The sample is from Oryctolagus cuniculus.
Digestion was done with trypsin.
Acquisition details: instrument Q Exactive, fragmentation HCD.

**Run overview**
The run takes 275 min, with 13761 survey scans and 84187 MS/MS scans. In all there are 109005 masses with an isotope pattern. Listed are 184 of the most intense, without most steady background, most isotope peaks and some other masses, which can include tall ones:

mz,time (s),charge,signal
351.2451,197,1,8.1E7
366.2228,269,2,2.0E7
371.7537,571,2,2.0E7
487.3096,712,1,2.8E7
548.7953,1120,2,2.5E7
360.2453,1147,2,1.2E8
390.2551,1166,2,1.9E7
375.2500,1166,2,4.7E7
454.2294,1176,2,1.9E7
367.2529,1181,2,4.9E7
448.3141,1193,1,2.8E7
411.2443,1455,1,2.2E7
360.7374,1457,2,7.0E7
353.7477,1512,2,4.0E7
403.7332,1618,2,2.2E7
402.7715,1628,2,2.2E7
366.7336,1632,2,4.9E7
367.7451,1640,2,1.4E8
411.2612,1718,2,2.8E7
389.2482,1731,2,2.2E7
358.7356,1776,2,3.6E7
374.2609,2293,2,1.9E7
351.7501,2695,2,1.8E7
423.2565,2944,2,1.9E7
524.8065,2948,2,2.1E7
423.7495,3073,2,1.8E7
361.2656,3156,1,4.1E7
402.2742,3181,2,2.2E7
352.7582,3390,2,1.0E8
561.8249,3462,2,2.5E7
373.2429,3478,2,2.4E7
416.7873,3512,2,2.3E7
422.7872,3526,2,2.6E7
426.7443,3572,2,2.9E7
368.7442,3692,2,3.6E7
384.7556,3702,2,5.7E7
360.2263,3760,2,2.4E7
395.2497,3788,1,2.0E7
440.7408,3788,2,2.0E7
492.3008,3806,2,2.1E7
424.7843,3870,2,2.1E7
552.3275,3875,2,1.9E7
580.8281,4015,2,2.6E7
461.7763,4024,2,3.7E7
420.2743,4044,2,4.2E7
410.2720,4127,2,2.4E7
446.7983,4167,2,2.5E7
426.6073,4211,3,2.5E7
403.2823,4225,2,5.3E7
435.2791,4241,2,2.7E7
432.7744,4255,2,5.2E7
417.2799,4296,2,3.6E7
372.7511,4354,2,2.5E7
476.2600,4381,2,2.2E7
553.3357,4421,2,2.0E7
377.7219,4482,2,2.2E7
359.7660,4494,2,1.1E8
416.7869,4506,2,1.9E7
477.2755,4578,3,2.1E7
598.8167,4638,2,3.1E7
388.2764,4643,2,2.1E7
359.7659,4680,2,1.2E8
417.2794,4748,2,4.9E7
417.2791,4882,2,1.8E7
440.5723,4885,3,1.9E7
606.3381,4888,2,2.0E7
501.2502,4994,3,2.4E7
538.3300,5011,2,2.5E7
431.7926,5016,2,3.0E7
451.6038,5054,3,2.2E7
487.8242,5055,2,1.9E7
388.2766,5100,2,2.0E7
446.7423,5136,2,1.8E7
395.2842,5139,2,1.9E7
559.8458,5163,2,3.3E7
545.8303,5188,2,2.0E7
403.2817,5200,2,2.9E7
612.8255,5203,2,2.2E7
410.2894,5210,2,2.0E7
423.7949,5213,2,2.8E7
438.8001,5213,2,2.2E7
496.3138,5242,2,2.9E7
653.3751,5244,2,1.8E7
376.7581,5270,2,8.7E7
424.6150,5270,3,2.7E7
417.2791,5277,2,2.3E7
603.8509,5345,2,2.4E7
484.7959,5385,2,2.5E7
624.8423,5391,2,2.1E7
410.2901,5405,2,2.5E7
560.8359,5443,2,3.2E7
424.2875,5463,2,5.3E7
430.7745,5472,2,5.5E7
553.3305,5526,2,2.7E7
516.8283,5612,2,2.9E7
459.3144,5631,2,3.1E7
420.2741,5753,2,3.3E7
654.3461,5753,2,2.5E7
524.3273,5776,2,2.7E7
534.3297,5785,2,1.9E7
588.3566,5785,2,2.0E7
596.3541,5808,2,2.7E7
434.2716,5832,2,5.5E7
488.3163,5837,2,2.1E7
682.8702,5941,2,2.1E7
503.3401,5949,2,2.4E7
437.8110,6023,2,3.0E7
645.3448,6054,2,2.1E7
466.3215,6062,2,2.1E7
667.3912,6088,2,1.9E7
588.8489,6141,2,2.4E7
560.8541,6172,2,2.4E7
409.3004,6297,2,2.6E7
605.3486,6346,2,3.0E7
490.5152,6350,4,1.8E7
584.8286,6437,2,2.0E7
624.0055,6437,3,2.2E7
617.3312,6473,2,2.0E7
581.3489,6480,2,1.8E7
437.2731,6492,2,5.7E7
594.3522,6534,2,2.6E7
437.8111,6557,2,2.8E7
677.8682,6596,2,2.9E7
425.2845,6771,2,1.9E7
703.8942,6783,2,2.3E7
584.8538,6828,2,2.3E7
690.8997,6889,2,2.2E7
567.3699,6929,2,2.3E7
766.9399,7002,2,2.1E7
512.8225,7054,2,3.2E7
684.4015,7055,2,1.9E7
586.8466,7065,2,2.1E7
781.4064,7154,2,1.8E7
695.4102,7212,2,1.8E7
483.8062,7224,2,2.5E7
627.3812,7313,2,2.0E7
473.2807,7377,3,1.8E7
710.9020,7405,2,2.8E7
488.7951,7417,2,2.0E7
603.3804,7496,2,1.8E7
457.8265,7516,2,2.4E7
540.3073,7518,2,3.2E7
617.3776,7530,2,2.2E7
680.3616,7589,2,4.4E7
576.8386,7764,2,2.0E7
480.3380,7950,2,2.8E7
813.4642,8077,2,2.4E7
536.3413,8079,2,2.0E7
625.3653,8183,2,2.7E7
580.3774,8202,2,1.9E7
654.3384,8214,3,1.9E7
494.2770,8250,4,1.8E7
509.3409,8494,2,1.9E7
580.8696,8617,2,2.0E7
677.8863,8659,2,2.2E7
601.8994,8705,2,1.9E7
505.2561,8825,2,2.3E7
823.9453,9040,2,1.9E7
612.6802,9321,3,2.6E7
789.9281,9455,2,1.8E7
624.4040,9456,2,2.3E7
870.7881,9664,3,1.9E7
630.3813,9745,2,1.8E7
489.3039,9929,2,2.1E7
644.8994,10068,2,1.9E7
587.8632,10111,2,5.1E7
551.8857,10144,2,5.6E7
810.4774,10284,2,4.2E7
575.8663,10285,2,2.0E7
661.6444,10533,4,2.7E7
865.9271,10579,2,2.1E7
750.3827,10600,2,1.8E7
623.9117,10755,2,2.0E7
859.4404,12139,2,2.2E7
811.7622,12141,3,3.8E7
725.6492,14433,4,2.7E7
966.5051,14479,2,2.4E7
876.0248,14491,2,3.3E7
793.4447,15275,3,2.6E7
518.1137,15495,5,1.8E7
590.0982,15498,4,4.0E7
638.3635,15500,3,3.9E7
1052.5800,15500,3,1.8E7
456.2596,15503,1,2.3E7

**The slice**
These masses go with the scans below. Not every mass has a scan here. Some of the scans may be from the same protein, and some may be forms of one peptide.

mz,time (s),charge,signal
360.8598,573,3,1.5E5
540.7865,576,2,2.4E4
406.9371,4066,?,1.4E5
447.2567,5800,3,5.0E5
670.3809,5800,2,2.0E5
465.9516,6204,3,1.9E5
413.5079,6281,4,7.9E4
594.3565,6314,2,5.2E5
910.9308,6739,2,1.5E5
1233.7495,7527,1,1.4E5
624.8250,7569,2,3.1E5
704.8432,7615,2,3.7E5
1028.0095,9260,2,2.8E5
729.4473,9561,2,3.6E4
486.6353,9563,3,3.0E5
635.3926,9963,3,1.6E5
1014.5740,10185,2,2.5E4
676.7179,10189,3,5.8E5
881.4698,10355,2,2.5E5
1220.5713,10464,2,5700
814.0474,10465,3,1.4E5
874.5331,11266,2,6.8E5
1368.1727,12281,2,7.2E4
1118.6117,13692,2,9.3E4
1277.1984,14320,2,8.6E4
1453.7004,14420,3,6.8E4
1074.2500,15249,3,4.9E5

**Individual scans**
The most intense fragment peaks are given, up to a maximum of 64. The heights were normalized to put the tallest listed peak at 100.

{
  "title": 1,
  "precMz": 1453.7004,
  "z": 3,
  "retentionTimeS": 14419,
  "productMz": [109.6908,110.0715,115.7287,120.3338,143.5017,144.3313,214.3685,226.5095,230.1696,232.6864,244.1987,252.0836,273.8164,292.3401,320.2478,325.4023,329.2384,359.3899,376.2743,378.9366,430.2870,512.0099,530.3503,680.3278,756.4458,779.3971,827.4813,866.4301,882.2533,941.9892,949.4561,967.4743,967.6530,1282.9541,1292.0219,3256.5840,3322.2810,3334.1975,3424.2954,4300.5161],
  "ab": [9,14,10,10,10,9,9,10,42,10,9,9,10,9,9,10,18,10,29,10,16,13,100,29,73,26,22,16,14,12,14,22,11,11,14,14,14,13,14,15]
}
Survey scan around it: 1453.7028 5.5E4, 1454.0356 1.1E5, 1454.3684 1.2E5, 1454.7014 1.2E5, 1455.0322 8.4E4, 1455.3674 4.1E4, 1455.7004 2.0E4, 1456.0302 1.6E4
Ions assigned:
376.2743: y1
530.3503: y3
756.4458: y5
827.4813: y6
329.2384: b1
430.2870: b2
680.3278: b4
779.3971: b5
866.4301: b6
967.4743: b7
949.4561: b7-H2O
110.0715: imm H
230.1696: whole tag
Rank 1: [+229.1629]-VTC[+45.9877]TVSTPDGAELDVDVVENHDGTFDIYYTAPEPGK[+229.1629], fairly confident
Source protein: Filamin C (FLNC, A0A5F9DNN5)

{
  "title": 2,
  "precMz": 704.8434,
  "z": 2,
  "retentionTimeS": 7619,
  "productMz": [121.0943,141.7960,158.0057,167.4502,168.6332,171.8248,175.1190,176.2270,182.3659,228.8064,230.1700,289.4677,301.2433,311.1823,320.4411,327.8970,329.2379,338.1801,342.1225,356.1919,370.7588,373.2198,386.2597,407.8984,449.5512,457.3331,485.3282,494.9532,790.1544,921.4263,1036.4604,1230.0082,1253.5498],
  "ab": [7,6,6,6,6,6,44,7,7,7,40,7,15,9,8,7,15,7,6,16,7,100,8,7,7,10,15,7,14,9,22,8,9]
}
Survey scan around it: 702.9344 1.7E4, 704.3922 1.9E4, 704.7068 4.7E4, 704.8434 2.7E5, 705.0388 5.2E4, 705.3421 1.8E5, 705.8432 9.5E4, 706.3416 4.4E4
Ions assigned:
175.1190: y1
373.2198: y3
329.2379: b1
386.2597: b2
485.3282: b3
1036.4604: b8
356.1919: y3-NH3
301.2433: a1
457.3331: a3
230.1700: whole tag
Rank 1: [+229.1629]-VGVTEGC[+45.9877]DPTR, confident
Source protein: Filamin C (FLNC, A0A5F9DNN5)

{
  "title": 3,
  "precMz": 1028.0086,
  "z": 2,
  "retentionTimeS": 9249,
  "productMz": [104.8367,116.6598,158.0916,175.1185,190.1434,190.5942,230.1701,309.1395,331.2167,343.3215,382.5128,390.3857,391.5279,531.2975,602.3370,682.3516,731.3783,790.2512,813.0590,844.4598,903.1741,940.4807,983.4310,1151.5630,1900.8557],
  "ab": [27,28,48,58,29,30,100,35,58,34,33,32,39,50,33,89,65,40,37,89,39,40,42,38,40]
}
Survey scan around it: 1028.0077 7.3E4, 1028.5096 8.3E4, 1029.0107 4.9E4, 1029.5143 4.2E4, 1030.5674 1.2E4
Ions assigned:
175.1185: y1
682.3516: y6
983.4310: y9
331.2167: b1
531.2975: b3
602.3370: b4
731.3783: b5
844.4598: b6
158.0916: y1-NH3
230.1701: whole tag
Rank 1: [+229.1629]-TEAAELVEGEDSAYSVR, confident
Source protein: Filamin C (FLNC, A0A5F9DNN5)

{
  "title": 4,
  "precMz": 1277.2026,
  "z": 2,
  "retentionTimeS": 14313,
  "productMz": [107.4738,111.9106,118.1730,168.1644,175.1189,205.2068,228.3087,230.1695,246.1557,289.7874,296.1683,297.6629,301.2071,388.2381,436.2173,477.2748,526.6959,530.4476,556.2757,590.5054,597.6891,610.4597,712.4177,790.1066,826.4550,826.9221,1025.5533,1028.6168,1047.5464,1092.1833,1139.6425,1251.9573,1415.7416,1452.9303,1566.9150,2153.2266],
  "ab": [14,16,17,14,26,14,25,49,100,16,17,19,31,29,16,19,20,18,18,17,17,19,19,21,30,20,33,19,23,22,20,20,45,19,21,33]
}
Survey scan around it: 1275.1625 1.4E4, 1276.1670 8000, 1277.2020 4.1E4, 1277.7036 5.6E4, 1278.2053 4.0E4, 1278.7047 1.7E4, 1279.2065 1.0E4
Ions assigned:
175.1189: y1
246.1557: y2
1047.5464: y9
1415.7416: y13
301.2071: b1
388.2381: b2
712.4177: b6
826.4550: b7
1025.5533: b10
230.1695: whole tag
Rank 1: [+229.1629]-ASGPGLNAAGIPASLPVEFTIDAR, fairly confident
Source protein: Filamin C (FLNC, A0A5F9DNN5)

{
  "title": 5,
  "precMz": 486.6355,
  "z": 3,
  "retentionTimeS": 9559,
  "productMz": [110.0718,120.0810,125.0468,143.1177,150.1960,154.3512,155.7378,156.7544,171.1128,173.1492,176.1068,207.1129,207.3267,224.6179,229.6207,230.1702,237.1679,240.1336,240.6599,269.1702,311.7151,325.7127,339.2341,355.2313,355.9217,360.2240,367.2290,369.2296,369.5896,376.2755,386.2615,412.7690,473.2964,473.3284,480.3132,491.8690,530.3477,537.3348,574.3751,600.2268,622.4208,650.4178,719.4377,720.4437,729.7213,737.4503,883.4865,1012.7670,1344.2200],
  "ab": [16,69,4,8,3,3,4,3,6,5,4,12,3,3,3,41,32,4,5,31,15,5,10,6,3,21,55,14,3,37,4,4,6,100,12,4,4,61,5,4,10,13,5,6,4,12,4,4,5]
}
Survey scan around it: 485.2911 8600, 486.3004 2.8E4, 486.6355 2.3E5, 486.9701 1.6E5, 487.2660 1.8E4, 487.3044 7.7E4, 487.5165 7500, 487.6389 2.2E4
Ions assigned:
376.2755: y1
473.3284: y2
237.1679: y2++
574.3751: y3
367.2290: b1
480.3132: b2
240.6599: b2++
537.3348: b3
269.1702: b3++
650.4178: b4
325.7127: b4++
737.4503: b5
369.2296: b5++
719.4377: b5-H2O
360.2240: b5-H2O++
339.2341: a1
622.4208: a4
143.1177: internal-IG-CO
171.1128: internal-IG
110.0718: imm H
120.0810: imm F
230.1702: whole tag
Rank 1: [+229.1629]-HIGISFTPK[+229.1629], confident
Source protein: Filamin C (FLNC, A0A5F9DNN5)

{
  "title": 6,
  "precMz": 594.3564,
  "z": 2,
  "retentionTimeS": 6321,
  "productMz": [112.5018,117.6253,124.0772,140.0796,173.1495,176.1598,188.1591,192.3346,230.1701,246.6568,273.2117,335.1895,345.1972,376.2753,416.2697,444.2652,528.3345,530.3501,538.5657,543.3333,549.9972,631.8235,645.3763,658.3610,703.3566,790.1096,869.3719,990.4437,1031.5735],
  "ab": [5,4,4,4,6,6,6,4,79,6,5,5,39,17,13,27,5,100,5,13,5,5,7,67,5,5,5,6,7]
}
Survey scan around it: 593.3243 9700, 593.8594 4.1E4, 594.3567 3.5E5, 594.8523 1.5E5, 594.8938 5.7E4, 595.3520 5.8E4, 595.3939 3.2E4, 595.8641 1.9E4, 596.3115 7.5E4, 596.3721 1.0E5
Ions assigned:
376.2753: y1
530.3501: y3
645.3763: y4
345.1972: b1
444.2652: b2
543.3333: b3
658.3610: b4
416.2697: a2
230.1701: whole tag
Rank 1: [+229.1629]-DVVDPGK[+229.1629], confident
Source protein: Filamin C (FLNC, A0A5F9DNN5)

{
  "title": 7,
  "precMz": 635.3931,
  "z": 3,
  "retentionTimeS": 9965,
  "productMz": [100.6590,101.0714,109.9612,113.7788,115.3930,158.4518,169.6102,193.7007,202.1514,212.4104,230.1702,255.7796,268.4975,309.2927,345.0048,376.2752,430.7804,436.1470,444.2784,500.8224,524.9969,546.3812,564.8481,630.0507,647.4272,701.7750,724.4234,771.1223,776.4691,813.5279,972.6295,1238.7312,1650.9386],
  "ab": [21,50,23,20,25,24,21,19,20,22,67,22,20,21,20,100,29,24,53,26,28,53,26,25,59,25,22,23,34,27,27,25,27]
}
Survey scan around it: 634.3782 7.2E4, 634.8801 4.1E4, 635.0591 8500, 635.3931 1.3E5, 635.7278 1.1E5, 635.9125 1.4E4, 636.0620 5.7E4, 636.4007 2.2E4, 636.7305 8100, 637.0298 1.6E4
Ions assigned:
376.2752: y1
546.3812: y3
647.4272: y4
776.4691: y5
444.2784: b6++
500.8224: b7++
564.8481: b8++
101.0714: imm Q
230.1702: whole tag
Rank 1: [+229.1629]-RLTVTSLQETGLK[+229.1629], confident
Source protein: Filamin C (FLNC, A0A5F9DNN5)

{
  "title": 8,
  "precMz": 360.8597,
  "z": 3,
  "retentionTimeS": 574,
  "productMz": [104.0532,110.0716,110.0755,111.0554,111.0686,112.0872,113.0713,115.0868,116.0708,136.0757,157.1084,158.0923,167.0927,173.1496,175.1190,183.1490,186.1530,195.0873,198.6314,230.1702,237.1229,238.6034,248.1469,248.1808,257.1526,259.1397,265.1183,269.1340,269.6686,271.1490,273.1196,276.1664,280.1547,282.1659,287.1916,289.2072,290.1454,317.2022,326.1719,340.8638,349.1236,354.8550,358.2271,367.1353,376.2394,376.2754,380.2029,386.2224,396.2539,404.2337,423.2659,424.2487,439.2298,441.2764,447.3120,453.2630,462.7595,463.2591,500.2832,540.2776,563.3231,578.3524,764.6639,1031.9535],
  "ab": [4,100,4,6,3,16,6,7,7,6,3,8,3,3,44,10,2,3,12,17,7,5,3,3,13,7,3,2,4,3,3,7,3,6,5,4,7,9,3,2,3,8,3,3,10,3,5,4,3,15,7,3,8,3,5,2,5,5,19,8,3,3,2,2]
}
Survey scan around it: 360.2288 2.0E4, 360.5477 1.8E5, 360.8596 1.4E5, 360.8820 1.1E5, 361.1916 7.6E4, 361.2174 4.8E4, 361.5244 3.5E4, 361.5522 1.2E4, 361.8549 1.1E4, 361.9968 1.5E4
Ions assigned:
175.1190: y1
276.1664: y2
439.2298: y3
540.2776: y4
317.2022: b1
404.2337: b2
271.1490: b3++
157.1084: y1-H2O
158.0923: y1-NH3
259.1397: y2-NH3
386.2224: b2-H2O
289.2072: a1
376.2394: a2
354.8550: precursor-H2O+++
237.1229: internal-TY-CO
265.1183: internal-TY
110.0716: imm H
112.0872: imm R-NH3
136.0757: imm Y
230.1702: whole tag
Rank 1: [+229.1629]-SSHTYTR, fairly confident
Source protein: Filamin C (FLNC, A0A5F9DNN5)

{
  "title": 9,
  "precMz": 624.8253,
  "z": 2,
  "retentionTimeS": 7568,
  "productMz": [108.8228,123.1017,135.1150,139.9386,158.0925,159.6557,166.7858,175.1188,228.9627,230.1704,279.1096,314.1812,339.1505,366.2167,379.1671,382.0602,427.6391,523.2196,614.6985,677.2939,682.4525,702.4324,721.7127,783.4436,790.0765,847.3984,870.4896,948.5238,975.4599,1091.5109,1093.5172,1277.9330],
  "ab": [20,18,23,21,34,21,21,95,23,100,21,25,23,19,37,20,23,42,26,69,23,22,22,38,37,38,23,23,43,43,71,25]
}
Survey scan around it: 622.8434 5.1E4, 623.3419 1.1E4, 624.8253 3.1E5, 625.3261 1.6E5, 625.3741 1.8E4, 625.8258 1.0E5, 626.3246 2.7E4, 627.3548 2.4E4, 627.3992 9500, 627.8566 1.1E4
Ions assigned:
175.1188: y1
783.4436: y9
379.1671: b1
523.2196: b3
677.2939: b5
847.3984: b7
975.4599: b9
158.0925: y1-NH3
314.1812: y3-NH3
230.1704: whole tag
Rank 1: [+229.1629]-C[+45.9877]SGPGLGAGVR, confident
Source protein: Filamin C (FLNC, A0A5F9DNN5)

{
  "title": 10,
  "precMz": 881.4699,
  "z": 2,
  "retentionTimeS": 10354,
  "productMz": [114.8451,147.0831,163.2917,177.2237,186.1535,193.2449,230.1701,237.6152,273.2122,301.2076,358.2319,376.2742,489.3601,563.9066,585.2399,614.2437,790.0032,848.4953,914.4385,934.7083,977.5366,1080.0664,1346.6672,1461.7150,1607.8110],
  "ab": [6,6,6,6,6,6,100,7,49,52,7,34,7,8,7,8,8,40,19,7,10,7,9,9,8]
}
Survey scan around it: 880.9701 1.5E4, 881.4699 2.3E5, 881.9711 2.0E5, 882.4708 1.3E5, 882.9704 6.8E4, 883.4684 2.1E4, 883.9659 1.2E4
Ions assigned:
376.2742: y1
489.3601: y2
848.4953: y5
977.5366: y6
1461.7150: y11
301.2076: b1
914.4385: b7
1346.6672: y10-H2O
273.2122: a1
614.2437: internal-PSGNEE
230.1701: whole tag
Rank 1: [+229.1629]-APSGNEEPC[+45.9877]LLK[+229.1629], fairly confident
Source protein: Filamin C (FLNC, A0A5F9DNN5)

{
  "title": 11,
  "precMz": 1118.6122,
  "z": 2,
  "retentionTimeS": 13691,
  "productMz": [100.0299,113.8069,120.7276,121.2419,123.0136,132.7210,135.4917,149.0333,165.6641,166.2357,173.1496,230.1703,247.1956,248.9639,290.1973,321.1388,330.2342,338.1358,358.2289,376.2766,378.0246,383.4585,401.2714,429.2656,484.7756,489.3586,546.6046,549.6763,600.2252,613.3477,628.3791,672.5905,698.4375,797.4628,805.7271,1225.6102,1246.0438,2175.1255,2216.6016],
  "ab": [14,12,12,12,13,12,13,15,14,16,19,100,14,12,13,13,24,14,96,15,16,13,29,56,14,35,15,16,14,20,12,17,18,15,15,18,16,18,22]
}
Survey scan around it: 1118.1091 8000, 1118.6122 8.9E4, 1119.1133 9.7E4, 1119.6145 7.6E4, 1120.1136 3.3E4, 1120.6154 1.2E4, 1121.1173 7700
Ions assigned:
376.2766: y1
489.3586: y2
1225.6102: y9
358.2289: b1
429.2656: b2
613.3477: b4
797.4628: b6
330.2342: a1
401.2714: a2
230.1703: whole tag
Rank 1: [+229.1629]-QAPSIATIGSTC[+45.9877]DLNLK[+229.1629], fairly confident
Source protein: Filamin C (FLNC, A0A5F9DNN5)

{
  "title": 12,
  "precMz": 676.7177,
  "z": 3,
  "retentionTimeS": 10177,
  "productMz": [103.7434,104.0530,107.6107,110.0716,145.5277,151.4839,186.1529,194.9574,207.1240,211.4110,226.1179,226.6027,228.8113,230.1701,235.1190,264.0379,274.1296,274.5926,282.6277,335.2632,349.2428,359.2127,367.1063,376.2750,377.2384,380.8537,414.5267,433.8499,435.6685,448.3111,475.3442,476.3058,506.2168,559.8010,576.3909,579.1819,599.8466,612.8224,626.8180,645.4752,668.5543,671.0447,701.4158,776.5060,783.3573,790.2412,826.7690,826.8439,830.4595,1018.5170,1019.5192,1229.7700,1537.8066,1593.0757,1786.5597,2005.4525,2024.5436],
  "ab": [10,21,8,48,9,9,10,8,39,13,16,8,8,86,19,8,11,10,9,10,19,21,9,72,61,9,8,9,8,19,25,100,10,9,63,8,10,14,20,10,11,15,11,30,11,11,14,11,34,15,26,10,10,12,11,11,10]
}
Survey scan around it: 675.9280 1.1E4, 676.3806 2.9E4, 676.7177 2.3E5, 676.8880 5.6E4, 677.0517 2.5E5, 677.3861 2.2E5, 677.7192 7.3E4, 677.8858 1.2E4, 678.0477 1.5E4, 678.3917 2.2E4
Ions assigned:
376.2750: y1
475.3442: y2
576.3909: y3
776.5060: y5
599.8466: y9++
377.2384: b1
476.3058: b2
701.4158: b4
830.4595: b5
1018.5170: b7
626.8180: b9++
349.2428: a1
448.3111: a2
671.0447: precursor-NH3+++
207.1240: internal-PH-CO
226.1179: internal-PQ
235.1190: internal-PH
104.0530: imm M
110.0716: imm H
230.1701: whole tag
Rank 1: [+229.1629]-FVPQEMGPHTVTVK[+229.1629], confident
Source protein: Filamin C (FLNC, A0A5F9DNN5)

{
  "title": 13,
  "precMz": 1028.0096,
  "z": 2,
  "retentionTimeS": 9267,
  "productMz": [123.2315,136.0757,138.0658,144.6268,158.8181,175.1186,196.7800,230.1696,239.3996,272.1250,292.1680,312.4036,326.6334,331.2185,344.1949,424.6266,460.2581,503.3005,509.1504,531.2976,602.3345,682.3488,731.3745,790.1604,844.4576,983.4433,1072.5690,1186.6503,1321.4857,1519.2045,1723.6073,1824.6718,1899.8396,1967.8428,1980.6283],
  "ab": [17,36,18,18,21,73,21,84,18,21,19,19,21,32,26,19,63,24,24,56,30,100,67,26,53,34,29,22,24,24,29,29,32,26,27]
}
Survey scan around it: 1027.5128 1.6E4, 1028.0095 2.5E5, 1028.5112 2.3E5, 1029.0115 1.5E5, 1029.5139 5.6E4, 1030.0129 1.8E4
The same precursor as scan 3 and at about the same time. Recurring here: that scan's b1, b3, b4, b5, b6, y1, y6 and y9.
Ions assigned:
175.1186: y1
682.3488: y6
983.4433: y9
331.2185: b1
460.2581: b2
531.2976: b3
602.3345: b4
731.3745: b5
844.4576: b6
1072.5690: b8
344.1949: y3-NH3
503.3005: a3
272.1250: internal-EAA
136.0757: imm Y
230.1696: whole tag
Rank 1: [+229.1629]-TEAAELVEGEDSAYSVR, confident
Source protein: Filamin C (FLNC, A0A5F9DNN5)

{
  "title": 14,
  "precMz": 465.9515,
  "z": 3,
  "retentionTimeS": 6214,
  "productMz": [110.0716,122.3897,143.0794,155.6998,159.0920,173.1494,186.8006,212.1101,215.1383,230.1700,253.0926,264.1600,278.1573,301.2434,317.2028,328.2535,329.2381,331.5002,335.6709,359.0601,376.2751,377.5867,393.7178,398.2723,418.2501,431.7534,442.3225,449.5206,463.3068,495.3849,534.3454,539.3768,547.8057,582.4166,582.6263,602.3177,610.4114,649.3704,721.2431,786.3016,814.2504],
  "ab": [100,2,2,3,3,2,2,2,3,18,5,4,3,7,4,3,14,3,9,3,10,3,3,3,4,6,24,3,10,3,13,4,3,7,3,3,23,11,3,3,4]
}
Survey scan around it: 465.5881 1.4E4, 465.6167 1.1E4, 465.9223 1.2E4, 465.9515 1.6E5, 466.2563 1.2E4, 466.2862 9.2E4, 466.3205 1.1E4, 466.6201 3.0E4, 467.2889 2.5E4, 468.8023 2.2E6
Ions assigned:
376.2751: y1
463.3068: y2
534.3454: y3
649.3704: y4
393.7178: y5++
329.2381: b1
442.3225: b2
539.3768: b3
610.4114: b4
431.7534: b6++
301.2434: a1
582.4166: a4
253.0926: internal-HD
110.0716: imm H
230.1700: whole tag
Rank 1: [+229.1629]-VLPAHDASK[+229.1629], confident
Source protein: Filamin C (FLNC, A0A5F9DNN5)

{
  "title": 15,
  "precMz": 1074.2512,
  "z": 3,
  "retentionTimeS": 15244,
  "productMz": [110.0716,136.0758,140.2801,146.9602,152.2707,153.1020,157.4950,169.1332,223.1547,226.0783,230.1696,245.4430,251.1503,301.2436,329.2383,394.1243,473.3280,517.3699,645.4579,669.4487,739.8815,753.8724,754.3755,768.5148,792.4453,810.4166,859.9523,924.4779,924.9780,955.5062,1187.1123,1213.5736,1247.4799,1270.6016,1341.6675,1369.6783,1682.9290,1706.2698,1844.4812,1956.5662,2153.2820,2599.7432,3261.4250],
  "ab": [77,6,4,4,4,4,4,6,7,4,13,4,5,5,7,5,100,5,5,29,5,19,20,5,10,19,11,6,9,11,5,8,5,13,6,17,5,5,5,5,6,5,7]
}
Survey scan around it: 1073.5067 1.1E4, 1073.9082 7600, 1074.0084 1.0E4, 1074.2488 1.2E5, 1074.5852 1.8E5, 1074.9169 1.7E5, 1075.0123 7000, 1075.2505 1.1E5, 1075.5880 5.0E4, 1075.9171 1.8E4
Ions assigned:
473.3280: y2
669.4487: y4
768.5148: y5
329.2383: b1
792.4453: b5
955.5062: b6
1270.6016: b9
1369.6783: b10
753.8724: b11++
810.4166: b12++
859.9523: b13++
924.4779: b14++
301.2436: a1
223.1547: internal-HL-CO
251.1503: internal-HL
394.1243: internal-YDD
110.0716: imm H
136.0758: imm Y
230.1696: whole tag
754.3755: b11++ M+1
924.9780: b14++ M+1
Rank 1: [+229.1629]-VQYTAYEEGVHLVEVLYDDVPVPK[+229.1629], confident
Source protein: Filamin C (FLNC, A0A5F9DNN5)

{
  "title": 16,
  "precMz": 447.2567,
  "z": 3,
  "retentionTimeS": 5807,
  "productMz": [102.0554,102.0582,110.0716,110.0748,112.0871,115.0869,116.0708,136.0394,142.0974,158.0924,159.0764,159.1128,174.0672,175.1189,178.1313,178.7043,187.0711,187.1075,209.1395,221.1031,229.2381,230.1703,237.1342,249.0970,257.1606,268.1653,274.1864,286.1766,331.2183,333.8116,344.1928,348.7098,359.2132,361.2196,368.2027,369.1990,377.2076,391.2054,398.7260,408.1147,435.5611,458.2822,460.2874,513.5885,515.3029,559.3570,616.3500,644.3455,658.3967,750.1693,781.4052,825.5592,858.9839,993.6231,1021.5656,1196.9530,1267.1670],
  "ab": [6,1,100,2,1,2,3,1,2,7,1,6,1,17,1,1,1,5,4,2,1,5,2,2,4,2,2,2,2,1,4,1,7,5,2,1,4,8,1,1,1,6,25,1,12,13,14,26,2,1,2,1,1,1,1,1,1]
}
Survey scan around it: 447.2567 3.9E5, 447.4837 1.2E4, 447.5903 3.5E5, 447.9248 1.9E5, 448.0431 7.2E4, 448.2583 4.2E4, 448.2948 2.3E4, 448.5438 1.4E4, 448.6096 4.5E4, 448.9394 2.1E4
Ions assigned:
175.1189: y1
274.1864: y2
361.2196: y3
460.2874: y4
559.3570: y5
348.7098: y6++
359.2132: b1
458.2822: b2
515.3029: b3
644.3455: b4
781.4052: b5
391.2054: b5++
158.0924: y1-NH3
257.1606: y2-NH3
344.1928: y3-NH3
331.2183: a1
616.3500: a4
159.0764: internal-GE-CO
159.1128: internal-VS-CO
187.0711: internal-GE
187.1075: internal-VS
209.1395: internal-HV-CO
237.1342: internal-HV
268.1653: internal-VVS-H2O
286.1766: internal-VVS
102.0554: imm E
110.0716: imm H
112.0871: imm R-NH3
230.1703: whole tag
Rank 1: [+229.1629]-EVGEHVVSVR, confident
Source protein: Filamin C (FLNC, A0A5F9DNN5)

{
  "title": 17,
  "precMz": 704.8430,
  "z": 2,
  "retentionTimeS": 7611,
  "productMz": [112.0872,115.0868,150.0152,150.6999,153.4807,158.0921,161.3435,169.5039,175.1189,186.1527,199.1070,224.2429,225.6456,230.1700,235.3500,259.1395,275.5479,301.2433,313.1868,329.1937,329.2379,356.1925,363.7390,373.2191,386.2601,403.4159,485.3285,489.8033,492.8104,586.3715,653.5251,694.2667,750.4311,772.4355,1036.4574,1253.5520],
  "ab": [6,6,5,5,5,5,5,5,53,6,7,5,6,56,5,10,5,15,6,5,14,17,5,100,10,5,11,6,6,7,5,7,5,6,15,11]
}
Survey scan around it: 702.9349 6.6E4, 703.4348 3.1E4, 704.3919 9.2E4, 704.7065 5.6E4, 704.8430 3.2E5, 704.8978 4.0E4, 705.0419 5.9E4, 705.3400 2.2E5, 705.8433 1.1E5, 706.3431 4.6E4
Same precursor as scan 2 and at about the same time. The peaks in common include that scan's b1, b2, b3, b8, y1 and y3.
Ions assigned:
175.1189: y1
373.2191: y3
694.2667: y6
329.2379: b1
386.2601: b2
485.3285: b3
586.3715: b4
772.4355: b6
1036.4574: b8
158.0921: y1-NH3
259.1395: y2-NH3
356.1925: y3-NH3
301.2433: a1
199.1070: internal-PT
112.0872: imm R-NH3
230.1700: whole tag
Rank 1: [+229.1629]-VGVTEGC[+45.9877]DPTR, confident
Source protein: Filamin C (FLNC, A0A5F9DNN5)

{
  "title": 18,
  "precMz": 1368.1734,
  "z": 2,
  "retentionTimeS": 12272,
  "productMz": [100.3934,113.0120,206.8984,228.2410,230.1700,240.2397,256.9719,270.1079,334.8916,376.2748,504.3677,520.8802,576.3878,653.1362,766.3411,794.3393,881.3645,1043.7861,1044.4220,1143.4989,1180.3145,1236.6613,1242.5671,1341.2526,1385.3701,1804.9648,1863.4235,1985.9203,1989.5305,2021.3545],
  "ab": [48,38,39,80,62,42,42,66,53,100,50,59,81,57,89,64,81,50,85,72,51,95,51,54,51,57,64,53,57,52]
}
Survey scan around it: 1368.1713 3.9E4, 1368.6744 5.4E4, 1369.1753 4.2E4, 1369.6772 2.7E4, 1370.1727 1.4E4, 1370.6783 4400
Ions assigned:
376.2748: y1
576.3878: y3
1236.6613: y9
794.3393: b6
881.3645: b7
1044.4220: b8
1143.4989: b9
1242.5671: b10
766.3411: a6
270.1079: internal-PGD
230.1700: whole tag
Rank 1: [+229.1629]-DGSC[+45.9877]GVSYVVQEPGDYEVSIK[+229.1629], fairly confident
Source protein: Filamin C (FLNC, A0A5F9DNN5)

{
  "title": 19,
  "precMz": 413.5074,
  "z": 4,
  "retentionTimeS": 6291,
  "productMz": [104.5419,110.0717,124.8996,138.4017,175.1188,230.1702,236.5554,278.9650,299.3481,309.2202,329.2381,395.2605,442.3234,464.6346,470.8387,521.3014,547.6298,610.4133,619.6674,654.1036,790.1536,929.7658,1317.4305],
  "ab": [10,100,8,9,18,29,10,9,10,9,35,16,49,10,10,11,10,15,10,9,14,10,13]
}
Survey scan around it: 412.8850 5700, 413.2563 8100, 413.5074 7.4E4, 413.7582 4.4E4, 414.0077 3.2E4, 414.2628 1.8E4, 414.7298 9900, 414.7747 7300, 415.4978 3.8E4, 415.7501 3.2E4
Relative to scan 14, the neutral mass is about 255.17 Da heavier. Shared peaks include that scan's b1, b2 and b4. Shifted by that mass, divided by the ion's charge: that scan's y5++ to 521.3014 (y7++ here).
Ions assigned:
175.1188: y1
395.2605: y5++
521.3014: y7++
329.2381: b1
442.3234: b2
610.4133: b4
110.0717: imm H
230.1702: whole tag
Rank 1: [+229.1629]-VLPAHDASK[+229.1629]VR, confident
Source protein: Filamin C (FLNC, A0A5F9DNN5)

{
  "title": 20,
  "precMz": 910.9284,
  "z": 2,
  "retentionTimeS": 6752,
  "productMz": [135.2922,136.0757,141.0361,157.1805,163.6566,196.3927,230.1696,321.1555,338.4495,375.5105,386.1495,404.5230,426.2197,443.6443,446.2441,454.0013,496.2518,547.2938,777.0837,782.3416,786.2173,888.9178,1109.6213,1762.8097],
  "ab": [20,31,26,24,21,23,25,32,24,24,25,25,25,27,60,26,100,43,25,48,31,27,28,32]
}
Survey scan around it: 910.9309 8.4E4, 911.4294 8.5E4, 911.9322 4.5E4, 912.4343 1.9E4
Ions assigned:
496.2518: y4
782.3416: y7
446.2441: b2
547.2938: b3
321.1555: y2-NH3
136.0757: imm Y
230.1696: whole tag
Rank 1: [+229.1629]-TDTYLTDNGDGTYR, fairly confident
Source protein: Filamin C (FLNC, A0A5F9DNN5)

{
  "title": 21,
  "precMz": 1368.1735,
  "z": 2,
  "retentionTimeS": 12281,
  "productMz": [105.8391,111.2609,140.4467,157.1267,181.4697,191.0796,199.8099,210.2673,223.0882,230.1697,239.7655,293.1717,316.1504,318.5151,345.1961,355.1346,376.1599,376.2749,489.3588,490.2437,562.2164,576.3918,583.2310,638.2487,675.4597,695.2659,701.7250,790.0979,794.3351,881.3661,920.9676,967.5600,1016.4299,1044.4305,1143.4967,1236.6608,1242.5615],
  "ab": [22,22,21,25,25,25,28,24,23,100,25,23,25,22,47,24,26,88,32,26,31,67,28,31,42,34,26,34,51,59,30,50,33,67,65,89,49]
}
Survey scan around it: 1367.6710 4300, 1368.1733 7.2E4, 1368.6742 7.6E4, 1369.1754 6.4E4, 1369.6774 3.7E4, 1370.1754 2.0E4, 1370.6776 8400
Same precursor as scan 18 and at about the same time. The peaks in common include that scan's b6, b7, b8, b9, b10, y1, y3 and y9.
Ions assigned:
376.2749: y1
489.3588: y2
576.3918: y3
675.4597: y4
967.5600: y6
1236.6608: y9
345.1961: b1
638.2487: b4
695.2659: b5
794.3351: b6
881.3661: b7
1044.4305: b8
1143.4967: b9
1242.5615: b10
1016.4299: a8
316.1504: internal-EVS
562.2164: internal-PGDYE
230.1697: whole tag
Rank 1: [+229.1629]-DGSC[+45.9877]GVSYVVQEPGDYEVSIK[+229.1629], confident
Source protein: Filamin C (FLNC, A0A5F9DNN5)

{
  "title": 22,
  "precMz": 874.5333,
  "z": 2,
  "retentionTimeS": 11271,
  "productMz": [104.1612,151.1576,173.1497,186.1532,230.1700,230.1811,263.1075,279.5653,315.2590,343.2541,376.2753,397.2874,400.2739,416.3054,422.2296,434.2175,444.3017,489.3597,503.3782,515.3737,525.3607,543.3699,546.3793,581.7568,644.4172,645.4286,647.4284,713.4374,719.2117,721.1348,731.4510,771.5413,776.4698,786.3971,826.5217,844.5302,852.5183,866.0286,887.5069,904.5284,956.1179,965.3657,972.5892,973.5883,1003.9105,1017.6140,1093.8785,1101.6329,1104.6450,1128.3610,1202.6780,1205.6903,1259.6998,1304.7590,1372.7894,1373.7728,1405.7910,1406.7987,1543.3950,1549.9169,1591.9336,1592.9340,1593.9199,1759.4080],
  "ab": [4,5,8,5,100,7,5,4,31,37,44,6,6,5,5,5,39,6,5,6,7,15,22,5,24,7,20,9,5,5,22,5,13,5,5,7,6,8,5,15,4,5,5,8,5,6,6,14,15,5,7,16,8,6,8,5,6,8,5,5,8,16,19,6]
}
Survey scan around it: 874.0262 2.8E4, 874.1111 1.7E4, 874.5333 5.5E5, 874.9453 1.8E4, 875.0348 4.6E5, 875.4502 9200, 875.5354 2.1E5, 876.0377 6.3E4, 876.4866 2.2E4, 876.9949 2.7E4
Compared with scan 7, this peptide measures about 156.11 Da lighter. The peaks in common include scan 7's y1, y3, y4 and y5.
Ions assigned:
376.2753: y1
489.3597: y2
546.3793: y3
647.4284: y4
776.4698: y5
904.5284: y6
1017.6140: y7
1104.6450: y8
1205.6903: y9
1304.7590: y10
343.2541: b1
444.3017: b2
543.3699: b3
644.4172: b4
731.4510: b5
844.5302: b6
972.5892: b7
1101.6329: b8
1202.6780: b9
1259.6998: b10
1372.7894: b11
887.5069: y6-NH3
525.3607: b3-H2O
713.4374: b5-H2O
826.5217: b6-H2O
315.2590: a1
416.3054: a2
515.3737: a3
230.1700: whole tag
Rank 1: [+229.1629]-LTVTSLQETGLK[+229.1629], confident
Source protein: Filamin C (FLNC, A0A5F9DNN5)

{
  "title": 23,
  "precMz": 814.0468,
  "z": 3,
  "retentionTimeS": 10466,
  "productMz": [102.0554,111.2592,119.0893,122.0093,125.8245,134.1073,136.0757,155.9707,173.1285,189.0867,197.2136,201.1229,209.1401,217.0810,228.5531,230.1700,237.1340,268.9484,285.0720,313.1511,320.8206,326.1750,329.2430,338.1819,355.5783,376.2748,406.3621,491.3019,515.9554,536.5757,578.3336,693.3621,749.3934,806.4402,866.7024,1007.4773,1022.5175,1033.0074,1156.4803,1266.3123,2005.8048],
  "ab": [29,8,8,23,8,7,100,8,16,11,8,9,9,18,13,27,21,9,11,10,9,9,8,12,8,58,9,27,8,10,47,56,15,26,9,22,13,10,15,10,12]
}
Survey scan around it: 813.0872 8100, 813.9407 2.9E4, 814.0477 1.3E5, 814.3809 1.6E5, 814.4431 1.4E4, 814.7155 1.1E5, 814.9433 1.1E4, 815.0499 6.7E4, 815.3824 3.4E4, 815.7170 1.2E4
Ions assigned:
376.2748: y1
491.3019: y2
578.3336: y3
693.3621: y4
806.4402: y5
1022.5175: y7
237.1340: b2
338.1819: b3
749.3934: b8
1007.4773: b10
1156.4803: b11
209.1401: a2
189.0867: internal-SE-CO
217.0810: internal-SE
313.1511: internal-PSGA
102.0554: imm E
136.0757: imm Y
230.1700: whole tag
Rank 1: VHTPSGAVEEC[+45.9877]YVSELDSDK[+229.1629], confident
Source protein: Filamin C (FLNC, A0A5F9DNN5)

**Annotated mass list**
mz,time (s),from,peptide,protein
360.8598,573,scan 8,[+229.1629]-SSHTYTR,FLNC
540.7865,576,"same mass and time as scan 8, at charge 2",[+229.1629]-SSHTYTR,FLNC
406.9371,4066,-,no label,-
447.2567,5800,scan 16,[+229.1629]-EVGEHVVSVR,FLNC
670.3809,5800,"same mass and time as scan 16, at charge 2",[+229.1629]-EVGEHVVSVR,FLNC
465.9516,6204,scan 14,[+229.1629]-VLPAHDASK[+229.1629],FLNC
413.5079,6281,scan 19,[+229.1629]-VLPAHDASK[+229.1629]VR,FLNC
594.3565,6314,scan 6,[+229.1629]-DVVDPGK[+229.1629],FLNC
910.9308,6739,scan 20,[+229.1629]-TDTYLTDNGDGTYR,FLNC
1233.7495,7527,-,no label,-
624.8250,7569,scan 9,[+229.1629]-C[+45.9877]SGPGLGAGVR,FLNC
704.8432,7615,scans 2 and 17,[+229.1629]-VGVTEGC[+45.9877]DPTR,FLNC
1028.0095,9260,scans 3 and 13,[+229.1629]-TEAAELVEGEDSAYSVR,FLNC
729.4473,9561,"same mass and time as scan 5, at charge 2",[+229.1629]-HIGISFTPK[+229.1629],FLNC
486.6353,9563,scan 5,[+229.1629]-HIGISFTPK[+229.1629],FLNC
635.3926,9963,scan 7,[+229.1629]-RLTVTSLQETGLK[+229.1629],FLNC
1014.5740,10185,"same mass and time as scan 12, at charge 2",[+229.1629]-FVPQEMGPHTVTVK[+229.1629],FLNC
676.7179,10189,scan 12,[+229.1629]-FVPQEMGPHTVTVK[+229.1629],FLNC
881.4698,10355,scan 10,[+229.1629]-APSGNEEPC[+45.9877]LLK[+229.1629],FLNC
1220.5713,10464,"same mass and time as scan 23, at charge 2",VHTPSGAVEEC[+45.9877]YVSELDSDK[+229.1629],FLNC
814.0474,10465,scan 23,VHTPSGAVEEC[+45.9877]YVSELDSDK[+229.1629],FLNC
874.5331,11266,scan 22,[+229.1629]-LTVTSLQETGLK[+229.1629],FLNC
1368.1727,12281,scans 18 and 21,[+229.1629]-DGSC[+45.9877]GVSYVVQEPGDYEVSIK[+229.1629],FLNC
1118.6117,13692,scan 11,[+229.1629]-QAPSIATIGSTC[+45.9877]DLNLK[+229.1629],FLNC
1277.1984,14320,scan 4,[+229.1629]-ASGPGLNAAGIPASLPVEFTIDAR,FLNC
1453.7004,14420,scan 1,[+229.1629]-VTC[+45.9877]TVSTPDGAELDVDVVENHDGTFDIYYTAPEPGK[+229.1629],FLNC
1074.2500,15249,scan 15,[+229.1629]-VQYTAYEEGVHLVEVLYDDVPVPK[+229.1629],FLNC

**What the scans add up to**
- Scans 1, 2, 3, 4, 5, 6, 7, 8, 9, 10, 11, 12, 13, 14, 15, 16, 17, 18, 19, 20, 21, 22 and 23: 20 peptides of Filamin C (FLNC, A0A5F9DNN5). These scans cover residues 1203-1240, 1245-1255, 1342-1348, 1351-1361, 1436-1470, 1581-1616, 1886-1897, 1903-1921, 2046-2062, 2084-2090, 2164-2194, 2269-2289, 2313-2325 and 2347-2366 of its 2628 residues.